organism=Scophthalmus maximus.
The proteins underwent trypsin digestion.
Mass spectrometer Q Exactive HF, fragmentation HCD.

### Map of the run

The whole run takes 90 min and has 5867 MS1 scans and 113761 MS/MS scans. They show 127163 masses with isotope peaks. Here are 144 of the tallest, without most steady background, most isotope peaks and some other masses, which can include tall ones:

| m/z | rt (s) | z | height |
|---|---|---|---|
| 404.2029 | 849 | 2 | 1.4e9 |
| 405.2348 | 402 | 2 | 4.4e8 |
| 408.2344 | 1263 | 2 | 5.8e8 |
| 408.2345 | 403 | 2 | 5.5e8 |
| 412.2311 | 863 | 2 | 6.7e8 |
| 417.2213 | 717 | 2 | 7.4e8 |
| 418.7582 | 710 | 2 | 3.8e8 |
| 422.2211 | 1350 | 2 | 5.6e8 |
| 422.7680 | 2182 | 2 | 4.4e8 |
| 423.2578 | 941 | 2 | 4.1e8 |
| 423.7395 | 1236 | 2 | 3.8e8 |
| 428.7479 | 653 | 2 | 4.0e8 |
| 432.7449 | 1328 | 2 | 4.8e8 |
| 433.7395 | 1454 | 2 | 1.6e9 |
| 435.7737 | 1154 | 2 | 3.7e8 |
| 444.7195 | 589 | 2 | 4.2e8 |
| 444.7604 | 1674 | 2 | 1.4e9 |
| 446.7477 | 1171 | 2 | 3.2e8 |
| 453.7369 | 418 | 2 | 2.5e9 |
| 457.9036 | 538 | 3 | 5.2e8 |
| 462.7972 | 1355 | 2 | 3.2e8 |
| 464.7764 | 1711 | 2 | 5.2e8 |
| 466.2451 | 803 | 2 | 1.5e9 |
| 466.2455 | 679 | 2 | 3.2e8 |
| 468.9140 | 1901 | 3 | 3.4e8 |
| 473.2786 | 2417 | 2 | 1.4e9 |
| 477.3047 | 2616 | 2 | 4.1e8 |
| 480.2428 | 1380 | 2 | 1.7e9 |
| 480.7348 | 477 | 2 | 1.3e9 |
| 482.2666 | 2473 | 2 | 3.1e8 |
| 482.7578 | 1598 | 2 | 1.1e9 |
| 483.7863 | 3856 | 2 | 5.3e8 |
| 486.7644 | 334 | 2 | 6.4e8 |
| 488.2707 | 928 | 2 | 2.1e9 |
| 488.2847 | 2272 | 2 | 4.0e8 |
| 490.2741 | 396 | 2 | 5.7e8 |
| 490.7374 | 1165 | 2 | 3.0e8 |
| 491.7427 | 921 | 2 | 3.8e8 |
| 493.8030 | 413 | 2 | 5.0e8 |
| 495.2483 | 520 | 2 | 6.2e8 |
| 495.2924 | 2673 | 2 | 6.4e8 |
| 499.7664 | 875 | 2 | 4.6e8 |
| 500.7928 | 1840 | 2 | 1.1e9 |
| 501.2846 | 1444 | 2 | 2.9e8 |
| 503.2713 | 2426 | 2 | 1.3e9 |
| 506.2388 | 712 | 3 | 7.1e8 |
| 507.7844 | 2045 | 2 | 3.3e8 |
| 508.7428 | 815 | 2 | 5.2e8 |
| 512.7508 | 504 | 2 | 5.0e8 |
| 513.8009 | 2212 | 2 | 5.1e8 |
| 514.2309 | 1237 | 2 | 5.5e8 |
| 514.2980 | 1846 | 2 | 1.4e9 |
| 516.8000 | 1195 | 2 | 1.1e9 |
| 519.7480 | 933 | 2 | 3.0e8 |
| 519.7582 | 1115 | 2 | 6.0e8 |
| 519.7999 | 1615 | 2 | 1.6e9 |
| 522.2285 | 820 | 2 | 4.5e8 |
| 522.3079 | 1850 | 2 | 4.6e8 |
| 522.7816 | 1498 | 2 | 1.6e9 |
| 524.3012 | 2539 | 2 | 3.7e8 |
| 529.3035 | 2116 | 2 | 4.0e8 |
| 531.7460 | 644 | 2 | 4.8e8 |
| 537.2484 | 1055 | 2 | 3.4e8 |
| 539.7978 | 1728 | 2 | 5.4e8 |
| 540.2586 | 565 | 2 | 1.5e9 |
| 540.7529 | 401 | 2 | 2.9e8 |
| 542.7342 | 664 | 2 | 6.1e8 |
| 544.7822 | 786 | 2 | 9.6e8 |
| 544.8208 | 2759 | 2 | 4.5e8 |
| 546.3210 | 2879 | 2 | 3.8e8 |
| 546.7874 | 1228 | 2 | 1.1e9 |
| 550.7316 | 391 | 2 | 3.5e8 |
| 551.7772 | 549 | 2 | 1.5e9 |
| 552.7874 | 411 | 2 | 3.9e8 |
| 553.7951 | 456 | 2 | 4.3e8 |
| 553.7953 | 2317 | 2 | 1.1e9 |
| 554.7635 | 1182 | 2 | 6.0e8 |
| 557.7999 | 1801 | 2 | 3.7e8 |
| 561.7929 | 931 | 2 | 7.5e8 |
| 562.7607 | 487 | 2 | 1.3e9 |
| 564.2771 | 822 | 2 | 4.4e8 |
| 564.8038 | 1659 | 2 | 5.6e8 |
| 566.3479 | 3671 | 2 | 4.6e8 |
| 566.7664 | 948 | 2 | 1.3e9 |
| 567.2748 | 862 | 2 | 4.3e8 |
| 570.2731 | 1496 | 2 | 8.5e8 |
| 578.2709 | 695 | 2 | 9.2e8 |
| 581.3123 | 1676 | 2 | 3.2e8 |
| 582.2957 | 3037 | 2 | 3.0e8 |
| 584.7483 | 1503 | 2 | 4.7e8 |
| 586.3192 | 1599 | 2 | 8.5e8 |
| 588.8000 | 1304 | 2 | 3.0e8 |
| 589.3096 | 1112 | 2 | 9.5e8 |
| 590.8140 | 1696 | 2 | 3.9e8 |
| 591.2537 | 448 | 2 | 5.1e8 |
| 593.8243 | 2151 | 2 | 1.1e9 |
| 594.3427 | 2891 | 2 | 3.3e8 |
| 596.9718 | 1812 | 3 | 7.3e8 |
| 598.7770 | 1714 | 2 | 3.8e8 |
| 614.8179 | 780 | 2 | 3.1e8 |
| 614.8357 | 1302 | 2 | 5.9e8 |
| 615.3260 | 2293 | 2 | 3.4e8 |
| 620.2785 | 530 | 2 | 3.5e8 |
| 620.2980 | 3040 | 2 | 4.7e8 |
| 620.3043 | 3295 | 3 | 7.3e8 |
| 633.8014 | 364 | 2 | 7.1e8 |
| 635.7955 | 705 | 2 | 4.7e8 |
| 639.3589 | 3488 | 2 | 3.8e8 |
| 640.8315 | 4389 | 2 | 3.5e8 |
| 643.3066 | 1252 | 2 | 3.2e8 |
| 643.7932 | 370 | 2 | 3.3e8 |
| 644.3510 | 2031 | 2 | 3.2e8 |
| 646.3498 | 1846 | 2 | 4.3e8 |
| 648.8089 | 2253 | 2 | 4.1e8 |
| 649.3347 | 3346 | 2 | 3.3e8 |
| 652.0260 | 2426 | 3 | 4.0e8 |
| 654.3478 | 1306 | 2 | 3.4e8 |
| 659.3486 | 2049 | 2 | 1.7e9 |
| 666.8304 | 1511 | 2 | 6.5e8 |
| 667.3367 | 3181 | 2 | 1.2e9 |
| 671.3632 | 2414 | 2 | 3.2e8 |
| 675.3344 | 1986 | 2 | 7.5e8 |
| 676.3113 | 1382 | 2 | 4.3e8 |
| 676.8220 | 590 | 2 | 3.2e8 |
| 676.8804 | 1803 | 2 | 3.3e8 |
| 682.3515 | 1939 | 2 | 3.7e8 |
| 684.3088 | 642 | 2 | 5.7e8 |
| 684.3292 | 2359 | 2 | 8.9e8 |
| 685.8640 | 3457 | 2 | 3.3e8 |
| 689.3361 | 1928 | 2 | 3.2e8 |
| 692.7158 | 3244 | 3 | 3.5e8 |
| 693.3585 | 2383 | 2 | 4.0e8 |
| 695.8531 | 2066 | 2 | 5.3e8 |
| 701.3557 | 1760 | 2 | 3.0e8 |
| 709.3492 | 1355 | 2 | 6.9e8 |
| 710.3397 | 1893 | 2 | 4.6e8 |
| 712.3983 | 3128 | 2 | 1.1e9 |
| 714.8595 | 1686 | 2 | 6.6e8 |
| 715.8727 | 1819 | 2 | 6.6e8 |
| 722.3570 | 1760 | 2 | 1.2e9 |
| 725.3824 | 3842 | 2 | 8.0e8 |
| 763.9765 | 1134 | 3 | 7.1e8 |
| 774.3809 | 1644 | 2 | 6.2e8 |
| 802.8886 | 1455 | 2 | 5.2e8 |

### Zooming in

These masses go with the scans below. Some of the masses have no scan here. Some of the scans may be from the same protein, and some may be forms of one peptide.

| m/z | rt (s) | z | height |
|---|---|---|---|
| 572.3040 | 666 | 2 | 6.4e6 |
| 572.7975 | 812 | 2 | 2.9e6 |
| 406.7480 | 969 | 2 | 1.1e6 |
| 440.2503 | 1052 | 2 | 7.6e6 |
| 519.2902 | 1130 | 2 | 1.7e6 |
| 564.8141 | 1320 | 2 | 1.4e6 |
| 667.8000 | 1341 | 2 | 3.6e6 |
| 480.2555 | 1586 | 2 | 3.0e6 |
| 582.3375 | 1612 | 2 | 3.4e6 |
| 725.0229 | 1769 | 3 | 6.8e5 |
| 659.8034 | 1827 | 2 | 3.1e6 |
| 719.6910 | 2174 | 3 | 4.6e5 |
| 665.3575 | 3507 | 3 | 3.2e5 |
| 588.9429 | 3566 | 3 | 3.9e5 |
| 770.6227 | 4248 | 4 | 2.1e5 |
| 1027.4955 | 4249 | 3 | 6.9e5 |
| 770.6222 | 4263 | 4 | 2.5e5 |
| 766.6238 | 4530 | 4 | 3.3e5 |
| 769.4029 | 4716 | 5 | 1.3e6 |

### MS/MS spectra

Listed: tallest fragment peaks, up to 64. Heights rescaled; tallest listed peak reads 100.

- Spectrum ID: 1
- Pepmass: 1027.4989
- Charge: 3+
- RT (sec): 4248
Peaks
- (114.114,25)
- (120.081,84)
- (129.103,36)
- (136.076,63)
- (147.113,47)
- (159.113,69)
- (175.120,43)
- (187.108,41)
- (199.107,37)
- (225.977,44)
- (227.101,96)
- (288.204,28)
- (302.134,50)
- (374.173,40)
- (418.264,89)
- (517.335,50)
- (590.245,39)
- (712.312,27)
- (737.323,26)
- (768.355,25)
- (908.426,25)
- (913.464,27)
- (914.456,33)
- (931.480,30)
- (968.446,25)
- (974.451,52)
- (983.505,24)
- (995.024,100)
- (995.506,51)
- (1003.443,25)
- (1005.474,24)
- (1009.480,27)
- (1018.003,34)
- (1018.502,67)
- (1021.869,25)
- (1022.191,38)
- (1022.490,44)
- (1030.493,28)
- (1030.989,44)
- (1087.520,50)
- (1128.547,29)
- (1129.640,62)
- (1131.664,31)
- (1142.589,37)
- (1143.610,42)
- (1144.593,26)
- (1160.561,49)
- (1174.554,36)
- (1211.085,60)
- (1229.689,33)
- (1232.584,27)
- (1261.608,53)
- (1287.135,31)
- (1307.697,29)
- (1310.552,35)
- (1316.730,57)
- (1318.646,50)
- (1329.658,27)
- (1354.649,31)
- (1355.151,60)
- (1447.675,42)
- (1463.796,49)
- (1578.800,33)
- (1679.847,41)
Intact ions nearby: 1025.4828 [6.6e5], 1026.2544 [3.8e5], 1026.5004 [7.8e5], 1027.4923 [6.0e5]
Peptide: SVDAANTTFLLMAASIYHHEM(+15.99)NTDAALR isolated at M+1, probability 45%; or SVDAAN(+0.98)TTFLLMAASIYHHEM(+15.99)NTDAALR, probability 45%
Explained peaks for the leading candidate: 175.120 y1, 288.204 y2, 737.323 y12^2+, 908.426 y16^2+, 1030.493 y18^2+, 1211.085 y21^2+, 1261.608 y22^2+, 1318.646 y23^2+, 187.108 b2, 302.134 b3, 1022.490 b19^2+, 1160.561 b21^2+, 159.113 a2, 120.081 imm. F, 136.076 imm. Y, 1030.989 y18^2+ iso1

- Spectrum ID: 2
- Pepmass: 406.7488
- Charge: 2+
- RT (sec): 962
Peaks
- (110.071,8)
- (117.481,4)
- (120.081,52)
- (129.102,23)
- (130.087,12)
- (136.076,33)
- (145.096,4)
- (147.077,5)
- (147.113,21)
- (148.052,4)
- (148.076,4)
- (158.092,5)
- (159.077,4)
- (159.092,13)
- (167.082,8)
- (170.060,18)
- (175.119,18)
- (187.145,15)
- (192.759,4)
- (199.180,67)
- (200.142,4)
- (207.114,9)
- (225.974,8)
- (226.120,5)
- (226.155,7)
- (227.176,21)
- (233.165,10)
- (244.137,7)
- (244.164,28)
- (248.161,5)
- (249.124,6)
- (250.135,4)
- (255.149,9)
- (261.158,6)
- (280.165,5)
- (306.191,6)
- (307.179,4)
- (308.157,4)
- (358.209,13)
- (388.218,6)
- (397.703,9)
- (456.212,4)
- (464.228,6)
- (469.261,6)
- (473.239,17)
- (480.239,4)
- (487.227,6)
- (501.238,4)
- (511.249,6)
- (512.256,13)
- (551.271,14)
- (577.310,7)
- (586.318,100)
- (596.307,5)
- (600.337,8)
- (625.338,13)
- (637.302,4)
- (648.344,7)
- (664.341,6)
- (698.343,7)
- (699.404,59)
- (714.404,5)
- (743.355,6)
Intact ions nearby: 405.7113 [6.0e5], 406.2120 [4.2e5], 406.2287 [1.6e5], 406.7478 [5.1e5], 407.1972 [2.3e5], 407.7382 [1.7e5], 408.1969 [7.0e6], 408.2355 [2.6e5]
Peptide: ILIDNPK, probability 99%
Explained peaks: 147.113 y1, 244.164 y2, 358.209 y3, 473.239 y4, 586.318 y5, 699.404 y6, 227.176 b2, 129.102 y1-18, 130.087 y1-17, 226.155 y2-18, 456.212 y4-17, 199.180 a2

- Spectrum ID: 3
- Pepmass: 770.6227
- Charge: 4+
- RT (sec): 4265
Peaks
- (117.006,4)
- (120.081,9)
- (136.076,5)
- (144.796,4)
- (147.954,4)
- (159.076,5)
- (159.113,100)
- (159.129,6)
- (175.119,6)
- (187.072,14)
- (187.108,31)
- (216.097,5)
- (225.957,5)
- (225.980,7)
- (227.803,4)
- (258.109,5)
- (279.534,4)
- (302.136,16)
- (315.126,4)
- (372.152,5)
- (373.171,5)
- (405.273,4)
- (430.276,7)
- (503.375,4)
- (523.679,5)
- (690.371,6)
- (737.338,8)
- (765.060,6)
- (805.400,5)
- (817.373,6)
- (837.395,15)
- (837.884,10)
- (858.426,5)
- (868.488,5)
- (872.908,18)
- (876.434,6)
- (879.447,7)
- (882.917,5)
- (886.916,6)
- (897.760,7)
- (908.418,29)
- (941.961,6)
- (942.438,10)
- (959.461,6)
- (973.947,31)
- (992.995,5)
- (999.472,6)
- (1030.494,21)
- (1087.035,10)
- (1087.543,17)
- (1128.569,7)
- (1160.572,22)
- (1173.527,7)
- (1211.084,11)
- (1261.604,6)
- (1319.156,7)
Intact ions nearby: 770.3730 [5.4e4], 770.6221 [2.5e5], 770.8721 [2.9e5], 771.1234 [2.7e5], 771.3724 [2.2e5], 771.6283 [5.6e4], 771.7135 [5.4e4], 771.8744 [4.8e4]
Peptide: SVDAANTTFLLMAASIYHHEM(+15.99)NTDAALR, probability 99%
Explained peaks: 175.119 y1, 430.276 y4, 1173.527 y10, 737.338 y12^2+, 837.395 y14^2+, 872.908 y15^2+, 908.418 y16^2+, 973.947 y17^2+, 1030.494 y18^2+, 1160.572 y20^2+, 1211.084 y21^2+, 1261.604 y22^2+, 187.108 b2, 302.136 b3, 373.171 b4, 1087.035 b20^2+, 1128.569 y20-64^2+, 159.113 a2, 159.076 int. AS, 187.072 int. DA, 216.097 int. NT, 258.109 int. DAA, 372.152 int. DAAN, 120.081 imm. F, 136.076 imm. Y, 1087.543 b20^2+ iso1

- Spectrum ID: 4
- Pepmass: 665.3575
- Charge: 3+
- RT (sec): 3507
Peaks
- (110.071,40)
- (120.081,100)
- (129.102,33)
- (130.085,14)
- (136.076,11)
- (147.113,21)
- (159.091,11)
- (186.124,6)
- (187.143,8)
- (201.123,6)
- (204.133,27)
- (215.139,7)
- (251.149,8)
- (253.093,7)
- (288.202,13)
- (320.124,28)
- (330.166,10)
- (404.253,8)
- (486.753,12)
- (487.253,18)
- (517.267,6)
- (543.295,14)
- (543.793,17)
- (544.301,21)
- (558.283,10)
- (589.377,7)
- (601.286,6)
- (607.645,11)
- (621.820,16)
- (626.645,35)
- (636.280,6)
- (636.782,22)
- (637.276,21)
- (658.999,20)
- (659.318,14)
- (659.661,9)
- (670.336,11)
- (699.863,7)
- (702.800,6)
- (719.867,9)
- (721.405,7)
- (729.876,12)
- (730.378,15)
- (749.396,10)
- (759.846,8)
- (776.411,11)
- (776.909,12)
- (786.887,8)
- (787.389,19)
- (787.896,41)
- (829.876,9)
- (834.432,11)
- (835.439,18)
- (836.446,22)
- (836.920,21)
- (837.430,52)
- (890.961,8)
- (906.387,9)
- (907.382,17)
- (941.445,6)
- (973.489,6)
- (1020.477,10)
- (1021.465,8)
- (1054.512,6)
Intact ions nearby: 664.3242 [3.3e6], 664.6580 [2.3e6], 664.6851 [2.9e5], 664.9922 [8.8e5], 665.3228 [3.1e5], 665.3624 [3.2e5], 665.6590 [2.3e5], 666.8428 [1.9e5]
Peptide: LTDIIVGEVLHGADGTDIR, probability 90%
Explained peaks: 288.202 y2, 941.445 y9, 670.336 y13^2+, 719.867 y14^2+, 776.411 y15^2+, 215.139 b2, 330.166 b3, 487.253 y4-17, 187.143 a2, 110.071 imm. H, 776.909 y15^2+ iso1

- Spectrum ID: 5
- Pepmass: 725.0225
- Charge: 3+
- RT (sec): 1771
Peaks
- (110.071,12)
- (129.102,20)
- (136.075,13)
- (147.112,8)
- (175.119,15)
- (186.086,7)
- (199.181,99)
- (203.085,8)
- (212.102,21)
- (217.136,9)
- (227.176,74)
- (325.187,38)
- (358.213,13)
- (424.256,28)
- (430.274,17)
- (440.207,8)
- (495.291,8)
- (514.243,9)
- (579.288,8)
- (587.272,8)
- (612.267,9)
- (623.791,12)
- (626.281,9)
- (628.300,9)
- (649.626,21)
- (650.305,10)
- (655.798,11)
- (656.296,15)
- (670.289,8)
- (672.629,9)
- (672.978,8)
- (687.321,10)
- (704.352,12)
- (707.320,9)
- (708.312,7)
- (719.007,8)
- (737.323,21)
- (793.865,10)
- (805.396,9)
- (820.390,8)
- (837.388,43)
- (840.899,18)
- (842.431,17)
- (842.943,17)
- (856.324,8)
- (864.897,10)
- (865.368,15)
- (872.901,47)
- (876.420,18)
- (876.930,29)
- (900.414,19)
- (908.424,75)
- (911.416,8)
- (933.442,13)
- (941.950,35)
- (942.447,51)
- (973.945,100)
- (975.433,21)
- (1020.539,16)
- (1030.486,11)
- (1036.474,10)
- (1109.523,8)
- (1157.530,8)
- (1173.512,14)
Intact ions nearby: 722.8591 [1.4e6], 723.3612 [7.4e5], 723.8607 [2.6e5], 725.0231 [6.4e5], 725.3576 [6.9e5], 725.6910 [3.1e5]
Relative to scan 3, the neutral mass is about 906.42 Da lighter. Recurring here: that scan's y4, y10, y12^2+, y14^2+, y15^2+, y16^2+, y17^2+ and y18^2+.
Peptide: LLMAASIYHHEM(+15.99)NTDAALR, probability 99%
Explained peaks: 175.119 y1, 430.274 y4, 1036.474 y9, 1173.512 y10, 587.272 y10^2+, 655.798 y11^2+, 737.323 y12^2+, 793.865 y13^2+, 837.388 y14^2+, 872.901 y15^2+, 908.424 y16^2+, 973.945 y17^2+, 1030.486 y18^2+, 227.176 b2, 358.213 b3, 876.420 y16-64^2+, 941.950 y17-64^2+, 199.181 a2, 719.007 precursor-18^3+, 203.085 int. MA, 110.071 imm. H, 136.075 imm. Y, 656.296 y11^2+ iso1, 942.447 y17-64^2+ iso1

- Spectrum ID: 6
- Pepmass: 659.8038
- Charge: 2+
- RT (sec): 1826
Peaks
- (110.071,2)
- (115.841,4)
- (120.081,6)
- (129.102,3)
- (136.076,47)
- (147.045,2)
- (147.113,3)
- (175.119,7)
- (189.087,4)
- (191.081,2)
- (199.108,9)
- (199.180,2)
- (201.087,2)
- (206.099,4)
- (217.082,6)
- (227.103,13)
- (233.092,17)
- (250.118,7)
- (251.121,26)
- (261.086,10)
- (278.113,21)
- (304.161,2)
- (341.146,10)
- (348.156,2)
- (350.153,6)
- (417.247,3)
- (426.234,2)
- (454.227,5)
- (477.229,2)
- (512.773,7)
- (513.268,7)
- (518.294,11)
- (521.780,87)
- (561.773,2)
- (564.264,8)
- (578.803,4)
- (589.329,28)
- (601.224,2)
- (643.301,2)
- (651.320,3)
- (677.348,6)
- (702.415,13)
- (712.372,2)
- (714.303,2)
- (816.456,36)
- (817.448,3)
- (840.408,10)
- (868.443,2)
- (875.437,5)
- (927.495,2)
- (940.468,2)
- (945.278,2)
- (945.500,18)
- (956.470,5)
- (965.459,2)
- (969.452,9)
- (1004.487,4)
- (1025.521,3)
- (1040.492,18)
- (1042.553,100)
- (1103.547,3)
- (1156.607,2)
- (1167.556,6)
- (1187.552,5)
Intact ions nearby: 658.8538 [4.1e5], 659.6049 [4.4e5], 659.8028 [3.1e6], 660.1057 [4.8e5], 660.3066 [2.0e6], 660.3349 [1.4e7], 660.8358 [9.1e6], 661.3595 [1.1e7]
Peptide: MFAEYLSNESK, probability 99%
Explained peaks: 147.113 y1, 477.229 y4, 564.264 y5, 677.348 y6, 840.408 y7, 969.452 y8, 1040.492 y9, 1187.552 y10, 350.153 b3, 129.102 y1-18, 251.121 a2, 348.156 int. FAE, 120.081 imm. F, 136.076 imm. Y
Looks chimeric with: YNPENLATLER [z=2] - 175.119 y1, 278.113 b2, 304.161 y2, 417.247 y3, 518.294 y4, 589.329 y5, 702.415 y6, 816.456 y7, 945.500 y8, 1042.553 y9

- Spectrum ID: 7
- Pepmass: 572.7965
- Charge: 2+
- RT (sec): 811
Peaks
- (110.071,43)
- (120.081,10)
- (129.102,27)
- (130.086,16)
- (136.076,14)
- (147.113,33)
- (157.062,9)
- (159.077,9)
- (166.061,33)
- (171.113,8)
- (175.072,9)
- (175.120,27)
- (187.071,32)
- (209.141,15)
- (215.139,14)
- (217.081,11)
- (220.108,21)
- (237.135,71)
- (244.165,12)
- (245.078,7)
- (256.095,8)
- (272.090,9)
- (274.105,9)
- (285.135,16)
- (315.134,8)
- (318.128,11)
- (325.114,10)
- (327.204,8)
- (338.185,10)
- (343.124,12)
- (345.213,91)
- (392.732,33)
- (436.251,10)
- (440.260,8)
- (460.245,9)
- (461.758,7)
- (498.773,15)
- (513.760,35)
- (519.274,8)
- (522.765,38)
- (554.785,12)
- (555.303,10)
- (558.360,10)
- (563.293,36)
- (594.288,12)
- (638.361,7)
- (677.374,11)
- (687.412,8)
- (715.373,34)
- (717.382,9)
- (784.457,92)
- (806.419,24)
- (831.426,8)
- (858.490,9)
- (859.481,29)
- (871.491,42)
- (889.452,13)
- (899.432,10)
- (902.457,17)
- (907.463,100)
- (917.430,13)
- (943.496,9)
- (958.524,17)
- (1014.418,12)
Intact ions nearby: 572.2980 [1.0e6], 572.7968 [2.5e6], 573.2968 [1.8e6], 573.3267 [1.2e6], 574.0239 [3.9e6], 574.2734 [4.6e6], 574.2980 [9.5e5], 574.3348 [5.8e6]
Peptide: AN(+0.98)SSPELQAVK, probability 98%
Explained peaks: 147.113 y1, 558.360 y5, 687.412 y6, 784.457 y7, 392.732 y7^2+, 871.491 y8, 436.251 y8^2+, 958.524 y9, 187.071 b2, 274.105 b3, 129.102 y1-18, 130.086 y1-17, 256.095 b3-18, 343.124 b4-18, 159.077 a2

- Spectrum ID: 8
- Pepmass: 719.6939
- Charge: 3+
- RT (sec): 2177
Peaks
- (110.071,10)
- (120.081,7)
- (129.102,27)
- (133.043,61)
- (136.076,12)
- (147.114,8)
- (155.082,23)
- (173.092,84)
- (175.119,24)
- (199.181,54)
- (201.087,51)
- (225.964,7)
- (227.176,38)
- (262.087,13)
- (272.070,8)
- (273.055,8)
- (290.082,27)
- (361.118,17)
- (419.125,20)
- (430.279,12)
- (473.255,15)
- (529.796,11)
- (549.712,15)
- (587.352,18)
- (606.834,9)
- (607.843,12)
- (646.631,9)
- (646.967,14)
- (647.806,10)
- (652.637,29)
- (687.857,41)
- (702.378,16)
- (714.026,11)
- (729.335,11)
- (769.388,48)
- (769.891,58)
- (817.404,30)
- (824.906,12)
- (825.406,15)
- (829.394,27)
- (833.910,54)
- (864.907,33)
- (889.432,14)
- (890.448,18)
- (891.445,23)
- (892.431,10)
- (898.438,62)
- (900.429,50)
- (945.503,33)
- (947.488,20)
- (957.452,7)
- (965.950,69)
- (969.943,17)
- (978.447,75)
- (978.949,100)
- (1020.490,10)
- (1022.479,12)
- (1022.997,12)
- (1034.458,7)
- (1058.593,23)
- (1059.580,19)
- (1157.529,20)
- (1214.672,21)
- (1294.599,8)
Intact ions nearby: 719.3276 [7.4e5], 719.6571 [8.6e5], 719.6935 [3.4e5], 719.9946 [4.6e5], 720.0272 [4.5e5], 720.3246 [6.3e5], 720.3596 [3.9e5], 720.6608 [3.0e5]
Relative to scan 5, the neutral mass is about 15.99 Da lighter. Shared peaks include that scan's b2, y1 and y4. Shifted by that mass, divided by the ion's charge: scan 5's y9 to 1020.490, y10 to 1157.529, y11^2+ to 647.806, y12^2+ to 729.335, y14^2+ to 829.394.
Peptide: LLMAASIYHHEMNTDAALR, probability 99%
Explained peaks: 175.119 y1, 430.279 y4, 891.445 y8, 1020.490 y9, 1157.529 y10, 1294.599 y11, 647.806 y11^2+, 729.335 y12^2+, 829.394 y14^2+, 864.907 y15^2+, 900.429 y16^2+, 965.950 y17^2+, 227.176 b2, 199.181 a2, 714.026 precursor-17^3+, 110.071 imm. H, 136.076 imm. Y

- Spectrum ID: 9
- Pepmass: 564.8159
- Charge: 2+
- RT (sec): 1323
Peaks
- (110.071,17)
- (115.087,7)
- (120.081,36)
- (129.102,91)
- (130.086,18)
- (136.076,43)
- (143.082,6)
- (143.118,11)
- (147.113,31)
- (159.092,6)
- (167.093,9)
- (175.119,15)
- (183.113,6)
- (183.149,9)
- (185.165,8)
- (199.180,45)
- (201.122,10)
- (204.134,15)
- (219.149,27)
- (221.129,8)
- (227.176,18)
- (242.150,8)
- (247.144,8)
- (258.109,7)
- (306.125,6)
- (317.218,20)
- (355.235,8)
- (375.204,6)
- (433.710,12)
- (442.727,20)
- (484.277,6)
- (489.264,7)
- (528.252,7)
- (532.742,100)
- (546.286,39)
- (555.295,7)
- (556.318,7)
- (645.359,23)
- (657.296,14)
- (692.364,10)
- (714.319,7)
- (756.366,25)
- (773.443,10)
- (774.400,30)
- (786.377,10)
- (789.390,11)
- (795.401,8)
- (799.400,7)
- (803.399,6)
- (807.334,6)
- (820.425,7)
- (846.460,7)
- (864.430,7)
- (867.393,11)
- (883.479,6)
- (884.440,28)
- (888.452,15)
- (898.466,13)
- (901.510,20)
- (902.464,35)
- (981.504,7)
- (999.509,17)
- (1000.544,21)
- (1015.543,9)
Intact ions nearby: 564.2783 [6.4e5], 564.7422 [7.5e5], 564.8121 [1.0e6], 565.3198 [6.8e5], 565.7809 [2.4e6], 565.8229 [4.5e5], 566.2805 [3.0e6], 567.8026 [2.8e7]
Peptide: ILQEVGGDIGK, probability 99%
Explained peaks: 147.113 y1, 204.134 y2, 317.218 y3, 489.264 y5, 546.286 y6, 645.359 y7, 774.400 y8, 902.464 y9, 1015.543 y10, 227.176 b2, 355.235 b3, 484.277 b4, 129.102 y1-18, 130.086 y1-17, 884.440 y9-18, 442.727 y9-18^2+, 199.180 a2

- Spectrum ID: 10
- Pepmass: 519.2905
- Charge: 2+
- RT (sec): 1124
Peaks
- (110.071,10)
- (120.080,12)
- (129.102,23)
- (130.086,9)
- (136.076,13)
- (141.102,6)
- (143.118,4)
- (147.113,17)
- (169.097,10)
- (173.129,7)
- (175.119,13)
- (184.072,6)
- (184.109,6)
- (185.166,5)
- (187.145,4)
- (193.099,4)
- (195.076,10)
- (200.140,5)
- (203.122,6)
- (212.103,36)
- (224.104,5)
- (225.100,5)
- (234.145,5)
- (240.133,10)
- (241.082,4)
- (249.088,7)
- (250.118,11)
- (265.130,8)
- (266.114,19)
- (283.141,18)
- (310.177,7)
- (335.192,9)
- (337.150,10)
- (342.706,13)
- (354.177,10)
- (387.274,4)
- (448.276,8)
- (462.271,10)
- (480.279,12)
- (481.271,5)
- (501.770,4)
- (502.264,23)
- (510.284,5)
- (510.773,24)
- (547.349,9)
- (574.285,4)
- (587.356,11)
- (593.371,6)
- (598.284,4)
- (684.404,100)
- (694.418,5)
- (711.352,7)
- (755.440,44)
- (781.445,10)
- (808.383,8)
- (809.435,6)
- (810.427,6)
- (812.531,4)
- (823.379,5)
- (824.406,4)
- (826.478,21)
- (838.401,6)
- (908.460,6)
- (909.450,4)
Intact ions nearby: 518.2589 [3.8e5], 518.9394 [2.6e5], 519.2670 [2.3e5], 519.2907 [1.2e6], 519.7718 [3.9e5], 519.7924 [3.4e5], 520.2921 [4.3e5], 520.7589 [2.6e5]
Peptide: NPAAPAEVLR, probability 99%
Explained peaks: 175.119 y1, 387.274 y3, 587.356 y5, 684.404 y6, 342.706 y6^2+, 755.440 y7, 826.478 y8, 462.271 y9^2+, 212.103 b2, 283.141 b3, 354.177 b4, 195.076 b2-17, 265.130 b3-18, 266.114 b3-17, 337.150 b4-17, 184.109 a2, 510.284 precursor-18^2+, 510.773 precursor-17^2+, 141.102 int. PA-28, 169.097 int. PA, 240.133 int. PAA

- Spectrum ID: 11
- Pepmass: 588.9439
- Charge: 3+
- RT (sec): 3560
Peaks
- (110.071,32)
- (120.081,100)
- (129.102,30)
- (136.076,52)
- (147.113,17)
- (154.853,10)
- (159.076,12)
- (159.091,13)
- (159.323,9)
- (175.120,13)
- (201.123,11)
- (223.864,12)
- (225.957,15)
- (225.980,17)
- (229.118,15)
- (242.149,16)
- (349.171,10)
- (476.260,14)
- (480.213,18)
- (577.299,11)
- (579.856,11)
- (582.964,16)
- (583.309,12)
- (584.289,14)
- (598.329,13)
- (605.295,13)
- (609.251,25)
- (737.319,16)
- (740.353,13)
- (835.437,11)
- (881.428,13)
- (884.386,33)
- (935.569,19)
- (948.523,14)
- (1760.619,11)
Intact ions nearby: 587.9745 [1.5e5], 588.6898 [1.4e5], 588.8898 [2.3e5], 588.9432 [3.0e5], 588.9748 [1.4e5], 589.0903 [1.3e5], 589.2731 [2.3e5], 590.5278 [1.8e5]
Peptide: LQEAYYIFQEMSDK, probability 99%
Explained peaks: 147.113 y1, 349.171 y3, 480.213 y4, 609.251 y5, 737.319 y6, 884.386 y7, 242.149 b2, 605.295 b5, 881.428 b7, 129.102 y1-18, 577.299 a5, 120.081 imm. F, 136.076 imm. Y

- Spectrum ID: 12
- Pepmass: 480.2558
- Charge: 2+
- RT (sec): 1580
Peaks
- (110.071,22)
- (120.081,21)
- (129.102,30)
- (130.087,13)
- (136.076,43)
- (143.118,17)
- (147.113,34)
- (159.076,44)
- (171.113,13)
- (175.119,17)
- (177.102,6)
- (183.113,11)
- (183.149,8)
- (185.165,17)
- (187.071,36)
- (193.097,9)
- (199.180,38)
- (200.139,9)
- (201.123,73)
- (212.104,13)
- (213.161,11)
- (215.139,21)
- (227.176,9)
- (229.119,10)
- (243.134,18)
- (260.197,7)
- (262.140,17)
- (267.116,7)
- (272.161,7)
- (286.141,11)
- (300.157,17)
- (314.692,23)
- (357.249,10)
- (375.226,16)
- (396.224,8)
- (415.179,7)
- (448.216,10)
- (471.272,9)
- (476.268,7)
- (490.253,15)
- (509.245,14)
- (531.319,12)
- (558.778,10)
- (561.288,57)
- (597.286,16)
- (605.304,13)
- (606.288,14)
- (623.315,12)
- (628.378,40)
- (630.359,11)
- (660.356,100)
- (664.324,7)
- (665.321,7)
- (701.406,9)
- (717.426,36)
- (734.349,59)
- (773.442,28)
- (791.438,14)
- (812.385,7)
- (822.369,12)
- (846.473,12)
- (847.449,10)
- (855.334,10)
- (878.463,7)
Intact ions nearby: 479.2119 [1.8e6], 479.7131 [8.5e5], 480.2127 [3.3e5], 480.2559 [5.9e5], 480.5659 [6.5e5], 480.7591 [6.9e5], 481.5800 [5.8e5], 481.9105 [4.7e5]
Peptide: DAIVADLDK, probability 99%
Explained peaks: 147.113 y1, 262.140 y2, 375.226 y3, 490.253 y4, 561.288 y5, 660.356 y6, 773.442 y7, 187.071 b2, 300.157 b3, 129.102 y1-18, 130.087 y1-17, 159.076 a2, 272.161 a3, 286.141 int. VAD

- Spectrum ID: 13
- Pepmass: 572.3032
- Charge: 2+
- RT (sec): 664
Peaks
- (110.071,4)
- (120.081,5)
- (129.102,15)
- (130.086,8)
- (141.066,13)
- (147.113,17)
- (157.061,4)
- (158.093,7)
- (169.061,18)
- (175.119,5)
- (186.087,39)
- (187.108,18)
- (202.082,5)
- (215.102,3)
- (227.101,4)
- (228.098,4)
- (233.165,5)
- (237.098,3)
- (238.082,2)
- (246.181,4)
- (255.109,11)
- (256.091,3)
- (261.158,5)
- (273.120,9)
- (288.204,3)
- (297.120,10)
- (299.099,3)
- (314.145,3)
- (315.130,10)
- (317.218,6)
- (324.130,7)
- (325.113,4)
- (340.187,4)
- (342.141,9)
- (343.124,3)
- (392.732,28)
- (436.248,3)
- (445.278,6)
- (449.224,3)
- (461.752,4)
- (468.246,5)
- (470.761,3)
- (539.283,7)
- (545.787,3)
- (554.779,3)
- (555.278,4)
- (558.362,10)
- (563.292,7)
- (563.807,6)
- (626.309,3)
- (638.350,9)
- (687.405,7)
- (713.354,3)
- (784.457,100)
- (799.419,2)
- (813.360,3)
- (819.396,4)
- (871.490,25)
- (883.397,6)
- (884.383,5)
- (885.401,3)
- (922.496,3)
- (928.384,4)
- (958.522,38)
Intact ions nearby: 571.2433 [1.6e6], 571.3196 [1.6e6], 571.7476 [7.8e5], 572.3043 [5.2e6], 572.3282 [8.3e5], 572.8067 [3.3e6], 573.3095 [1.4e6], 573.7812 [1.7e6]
Against scan 7, this peptide measures about 0.99 Da lighter. Shared peaks include that scan's y1, y5, y6, y7, y7^2+, y8, y8^2+ and y9. Shifted by that mass: scan 7's b2 to 186.087, b3 to 273.120.
Peptide: ANSSPELQAVK, probability 99%
Explained peaks: 147.113 y1, 246.181 y2, 317.218 y3, 445.278 y4, 558.362 y5, 687.405 y6, 784.457 y7, 392.732 y7^2+, 871.490 y8, 436.248 y8^2+, 958.522 y9, 186.087 b2, 273.120 b3, 129.102 y1-18, 130.086 y1-17, 470.761 y9-18^2+, 169.061 b2-17, 255.109 b3-18, 256.091 b3-17, 342.141 b4-18, 343.124 b4-17, 158.093 a2, 202.082 int. NS, 227.101 int. PE, 340.187 int. PEL, 468.246 int. PELQ, 539.283 int. PELQA, 638.350 int. PELQAV

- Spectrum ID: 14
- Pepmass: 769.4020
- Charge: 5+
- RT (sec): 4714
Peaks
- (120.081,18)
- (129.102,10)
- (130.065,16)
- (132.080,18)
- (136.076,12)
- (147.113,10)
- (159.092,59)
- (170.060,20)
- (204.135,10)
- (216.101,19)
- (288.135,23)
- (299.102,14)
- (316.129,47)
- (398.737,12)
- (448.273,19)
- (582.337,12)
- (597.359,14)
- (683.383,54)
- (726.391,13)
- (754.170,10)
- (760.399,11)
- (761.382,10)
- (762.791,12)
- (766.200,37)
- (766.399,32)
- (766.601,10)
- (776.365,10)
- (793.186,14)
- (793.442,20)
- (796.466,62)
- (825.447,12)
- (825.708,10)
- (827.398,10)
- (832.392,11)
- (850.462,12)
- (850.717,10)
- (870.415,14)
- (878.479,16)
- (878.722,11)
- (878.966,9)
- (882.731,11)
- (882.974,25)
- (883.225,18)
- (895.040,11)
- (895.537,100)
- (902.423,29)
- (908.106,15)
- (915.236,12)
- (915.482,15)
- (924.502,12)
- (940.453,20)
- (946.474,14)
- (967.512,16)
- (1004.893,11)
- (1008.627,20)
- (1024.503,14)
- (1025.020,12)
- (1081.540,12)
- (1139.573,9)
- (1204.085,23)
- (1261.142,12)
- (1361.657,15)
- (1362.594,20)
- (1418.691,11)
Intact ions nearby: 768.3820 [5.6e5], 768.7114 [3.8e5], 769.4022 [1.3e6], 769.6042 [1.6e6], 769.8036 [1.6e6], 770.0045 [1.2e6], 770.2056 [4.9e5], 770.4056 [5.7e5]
Peptide: WEETEGVLQEALDKDSSHPETLINLIVLTQHLGK, probability 90%
Explained peaks: 147.113 y1, 204.135 y2, 582.337 y5, 683.383 y6, 796.466 y7, 398.737 y7^2+, 895.537 y8, 448.273 y8^2+, 1008.627 y9, 895.040 y16^2+, 924.502 y25^3+, 1004.893 y27^3+, 316.129 b2, 832.392 b22^3+, 1361.657 b24^2+, 908.106 b24^3+, 129.102 y1-18, 288.135 a2, 159.092 imm. W

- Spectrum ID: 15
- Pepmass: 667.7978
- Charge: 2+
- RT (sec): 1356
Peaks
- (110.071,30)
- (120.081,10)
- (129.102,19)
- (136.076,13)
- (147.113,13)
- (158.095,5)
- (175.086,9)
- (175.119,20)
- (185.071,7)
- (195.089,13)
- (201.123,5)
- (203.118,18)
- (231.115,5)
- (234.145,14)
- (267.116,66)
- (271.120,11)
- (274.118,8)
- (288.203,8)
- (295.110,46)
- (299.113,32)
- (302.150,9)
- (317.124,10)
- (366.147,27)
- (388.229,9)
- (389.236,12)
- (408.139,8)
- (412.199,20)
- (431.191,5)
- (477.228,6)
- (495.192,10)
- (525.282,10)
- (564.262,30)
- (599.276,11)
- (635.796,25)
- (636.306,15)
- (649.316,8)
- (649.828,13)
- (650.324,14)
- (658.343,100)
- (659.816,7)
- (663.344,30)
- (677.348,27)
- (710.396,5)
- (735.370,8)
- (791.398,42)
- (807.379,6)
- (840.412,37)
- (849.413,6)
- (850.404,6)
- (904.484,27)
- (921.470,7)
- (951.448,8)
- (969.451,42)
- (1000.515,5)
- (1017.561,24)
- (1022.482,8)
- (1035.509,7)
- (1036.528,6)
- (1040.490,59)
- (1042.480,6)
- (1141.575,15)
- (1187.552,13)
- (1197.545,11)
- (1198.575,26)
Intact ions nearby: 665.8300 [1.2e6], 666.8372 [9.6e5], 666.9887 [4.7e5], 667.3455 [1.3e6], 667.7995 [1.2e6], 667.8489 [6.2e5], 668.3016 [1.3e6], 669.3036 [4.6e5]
Compared with scan 6, this peptide measures about 15.99 Da heavier. Recurring here: that scan's y1, y4, y5, y6, y7, y8, y9 and y10. Shifted by that mass: scan 6's b3 to 366.147.
Peptide: M(+15.99)FAEYLSNESK, probability 99%
Explained peaks: 147.113 y1, 234.145 y2, 477.228 y4, 564.262 y5, 677.348 y6, 840.412 y7, 969.451 y8, 1040.490 y9, 1187.552 y10, 295.110 b2, 366.147 b3, 495.192 b4, 129.102 y1-18, 274.118 y5-17^2+, 412.199 y7-17^2+, 951.448 y8-18, 1022.482 y9-18, 231.115 b2-64, 302.150 b3-64, 431.191 b4-64, 267.116 a2, 635.796 precursor-64^2+, 201.123 int. LS, 120.081 imm. F, 136.076 imm. Y

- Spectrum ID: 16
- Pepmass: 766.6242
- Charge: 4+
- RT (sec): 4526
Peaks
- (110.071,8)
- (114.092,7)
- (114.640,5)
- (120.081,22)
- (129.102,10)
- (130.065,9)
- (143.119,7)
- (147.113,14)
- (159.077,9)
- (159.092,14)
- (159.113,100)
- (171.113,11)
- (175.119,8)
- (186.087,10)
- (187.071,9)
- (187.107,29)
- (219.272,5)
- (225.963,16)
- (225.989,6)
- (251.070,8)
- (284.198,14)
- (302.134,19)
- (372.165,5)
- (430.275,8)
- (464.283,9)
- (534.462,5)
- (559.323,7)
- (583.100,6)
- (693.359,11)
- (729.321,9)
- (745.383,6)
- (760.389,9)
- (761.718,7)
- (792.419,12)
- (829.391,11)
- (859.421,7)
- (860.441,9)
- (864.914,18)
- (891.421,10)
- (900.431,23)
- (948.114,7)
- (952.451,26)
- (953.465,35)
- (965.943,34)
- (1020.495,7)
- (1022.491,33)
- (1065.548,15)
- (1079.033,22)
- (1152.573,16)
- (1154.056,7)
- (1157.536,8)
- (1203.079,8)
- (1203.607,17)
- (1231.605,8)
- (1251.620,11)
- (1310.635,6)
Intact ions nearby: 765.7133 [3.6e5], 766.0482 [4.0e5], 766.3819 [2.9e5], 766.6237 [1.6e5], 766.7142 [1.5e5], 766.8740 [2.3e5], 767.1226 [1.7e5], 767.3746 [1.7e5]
Relative to scan 3, the neutral mass is about 15.99 Da lighter. The peaks in common include that scan's b2, b3, y1 and y4. Shifted by that mass, divided by the ion's charge: that scan's y10 to 1157.536, y14^2+ to 829.391, y15^2+ to 864.914, y16^2+ to 900.431, y17^2+ to 965.943.
Peptide: SVDAANTTFLLMAASIYHHEMNTDAALR, probability 99%
Explained peaks: 175.119 y1, 430.275 y4, 760.389 y7, 891.421 y8, 1157.536 y10, 729.321 y12^2+, 829.391 y14^2+, 864.914 y15^2+, 900.431 y16^2+, 965.943 y17^2+, 1079.033 y19^2+, 1152.573 y20^2+, 1203.079 y21^2+, 1310.635 y23^2+, 187.107 b2, 302.134 b3, 1020.495 b10, 1022.491 b19^2+, 159.113 a2, 159.077 int. AS, 186.087 int. AN, 187.071 int. DA, 110.071 imm. H, 120.081 imm. F

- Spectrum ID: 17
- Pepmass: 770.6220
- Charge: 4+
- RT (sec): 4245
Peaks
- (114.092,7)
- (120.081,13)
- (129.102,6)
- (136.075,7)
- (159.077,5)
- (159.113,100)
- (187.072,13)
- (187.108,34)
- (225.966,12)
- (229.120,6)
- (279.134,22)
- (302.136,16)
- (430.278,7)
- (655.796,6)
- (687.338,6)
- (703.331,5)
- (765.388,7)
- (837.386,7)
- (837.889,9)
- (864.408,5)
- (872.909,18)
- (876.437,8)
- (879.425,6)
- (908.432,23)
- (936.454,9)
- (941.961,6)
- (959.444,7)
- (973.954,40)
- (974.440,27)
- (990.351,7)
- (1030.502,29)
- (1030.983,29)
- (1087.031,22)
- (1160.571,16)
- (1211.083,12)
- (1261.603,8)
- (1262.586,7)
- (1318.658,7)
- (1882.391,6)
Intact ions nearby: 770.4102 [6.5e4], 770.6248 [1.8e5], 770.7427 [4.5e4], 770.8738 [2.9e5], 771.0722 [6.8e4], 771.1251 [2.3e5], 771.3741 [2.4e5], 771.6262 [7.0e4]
The same precursor as scan 3 and at about the same time. The peaks in common include that scan's y14^2+, y15^2+, y16^2+, y17^2+, y18^2+, y20^2+, y21^2+ and y22^2+.
Peptide: SVDAANTTFLLMAASIYHHEM(+15.99)NTDAALR, probability 99%
Explained peaks: 430.278 y4, 655.796 y11^2+, 837.386 y14^2+, 872.909 y15^2+, 908.432 y16^2+, 973.954 y17^2+, 1030.502 y18^2+, 687.338 y18^3+, 1160.571 y20^2+, 1211.083 y21^2+, 1261.603 y22^2+, 1318.658 y23^2+, 879.425 y23^3+, 187.108 b2, 302.136 b3, 1087.031 b20^2+, 864.408 y15-17^2+, 159.113 a2, 159.077 int. AS, 187.072 int. DA, 120.081 imm. F, 136.075 imm. Y, 837.889 y14^2+ iso1

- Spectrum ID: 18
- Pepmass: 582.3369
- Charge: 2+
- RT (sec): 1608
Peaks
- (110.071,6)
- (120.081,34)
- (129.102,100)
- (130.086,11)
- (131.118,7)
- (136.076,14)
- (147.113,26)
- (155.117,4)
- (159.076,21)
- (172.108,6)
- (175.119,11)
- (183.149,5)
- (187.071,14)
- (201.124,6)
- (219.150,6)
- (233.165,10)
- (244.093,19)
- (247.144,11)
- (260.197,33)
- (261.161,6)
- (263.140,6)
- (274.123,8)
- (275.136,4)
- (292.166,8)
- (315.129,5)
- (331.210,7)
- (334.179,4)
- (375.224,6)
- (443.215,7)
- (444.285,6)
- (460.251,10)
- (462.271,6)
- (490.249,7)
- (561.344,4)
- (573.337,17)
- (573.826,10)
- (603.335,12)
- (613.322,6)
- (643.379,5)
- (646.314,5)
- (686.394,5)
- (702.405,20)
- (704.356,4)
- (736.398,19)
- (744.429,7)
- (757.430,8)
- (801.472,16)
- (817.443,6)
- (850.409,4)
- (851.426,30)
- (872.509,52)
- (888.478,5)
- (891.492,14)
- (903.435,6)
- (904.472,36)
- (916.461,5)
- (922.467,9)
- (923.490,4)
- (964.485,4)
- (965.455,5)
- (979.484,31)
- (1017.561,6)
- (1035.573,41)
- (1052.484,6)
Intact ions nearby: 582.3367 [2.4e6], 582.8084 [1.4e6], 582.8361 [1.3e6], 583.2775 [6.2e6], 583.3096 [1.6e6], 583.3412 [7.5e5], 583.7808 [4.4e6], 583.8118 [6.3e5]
Peptide: KYAVVLDDIK, probability 99%
Explained peaks: 147.113 y1, 260.197 y2, 375.224 y3, 490.249 y4, 603.335 y5, 702.405 y6, 801.472 y7, 872.509 y8, 1035.573 y9, 292.166 b2, 462.271 b4, 561.344 b5, 904.472 b8, 1017.561 b9, 129.102 y1-18, 130.086 y1-17, 275.136 b2-17, 573.337 precursor-18^2+, 573.826 precursor-17^2+, 334.179 int. YAV, 443.215 int. VLDD, 136.076 imm. Y
Looks chimeric with: DAGADYLEGVR [z=2] - 175.119 y1, 187.071 b2, 244.093 b3, 315.129 b4, 331.210 y3, 460.251 y4, 736.398 y6, 851.426 y7, 922.467 y8, 979.484 y9

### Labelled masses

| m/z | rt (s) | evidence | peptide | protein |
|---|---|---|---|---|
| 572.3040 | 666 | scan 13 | ANSSPELQAVK | Coatomer subunit epsilon (A0A2U9C3H0) |
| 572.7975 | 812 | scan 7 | AN(+0.98)SSPELQAVK | Coatomer subunit epsilon (A0A2U9C3H0) |
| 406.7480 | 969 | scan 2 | ILIDNPK | N-acetyltaurine hydrolase (A0A2U9BJ03) |
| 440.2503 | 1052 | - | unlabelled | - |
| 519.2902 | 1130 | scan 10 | NPAAPAEVLR | N-acetyltaurine hydrolase (A0A2U9BJ03) |
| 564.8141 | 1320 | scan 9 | ILQEVGGDIGK | N-acetyltaurine hydrolase (A0A2U9BJ03) |
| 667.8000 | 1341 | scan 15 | M(+15.99)FAEYLSNESK | Coatomer subunit epsilon (A0A2U9C3H0) |
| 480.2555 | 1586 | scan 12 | DAIVADLDK | Coatomer subunit epsilon (A0A2U9C3H0) |
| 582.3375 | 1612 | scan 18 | KYAVVLDDIK | Coatomer subunit epsilon (A0A2U9C3H0) |
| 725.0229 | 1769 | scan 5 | LLMAASIYHHEM(+15.99)NTDAALR | Coatomer subunit epsilon (A0A2U9C3H0) |
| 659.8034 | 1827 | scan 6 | MFAEYLSNESK | Coatomer subunit epsilon (A0A2U9C3H0) |
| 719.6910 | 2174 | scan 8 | LLMAASIYHHEMNTDAALR | Coatomer subunit epsilon (A0A2U9C3H0) |
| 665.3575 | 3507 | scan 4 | LTDIIVGEVLHGADGTDIR | N-acetyltaurine hydrolase (A0A2U9BJ03) |
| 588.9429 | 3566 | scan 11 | LQEAYYIFQEMSDK | Coatomer subunit epsilon (A0A2U9C3H0) |
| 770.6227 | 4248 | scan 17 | SVDAANTTFLLMAASIYHHEM(+15.99)NTDAALR | Coatomer subunit epsilon (A0A2U9C3H0) |
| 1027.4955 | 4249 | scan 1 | SVDAANTTFLLMAASIYHHEM(+15.99)NTDAALR isolated at M+1 (uncertain) | Coatomer subunit epsilon (A0A2U9C3H0) |
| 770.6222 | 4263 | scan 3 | SVDAANTTFLLMAASIYHHEM(+15.99)NTDAALR | Coatomer subunit epsilon (A0A2U9C3H0) |
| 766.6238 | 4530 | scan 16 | SVDAANTTFLLMAASIYHHEMNTDAALR | Coatomer subunit epsilon (A0A2U9C3H0) |
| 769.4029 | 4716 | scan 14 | WEETEGVLQEALDKDSSHPETLINLIVLTQHLGK | Coatomer subunit epsilon (A0A2U9C3H0) |

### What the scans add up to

- Scans 1, 3, 5, 6, 7, 8, 11, 12, 13, 14, 15, 16, 17 and 18: 8 peptides of Coatomer subunit epsilon (SMAX5B_022668, A0A2U9C3H0). These scans cover residues 57-88, 90-98, 103-130, 190-203 and 224-257 of its 693 residues.
- Scans 2, 4, 9 and 10: 4 peptides of N-acetyltaurine hydrolase (SMAX5B_006389, A0A2U9BJ03). These scans cover residues 157-175, 217-237 and 349-355 of its 361 residues.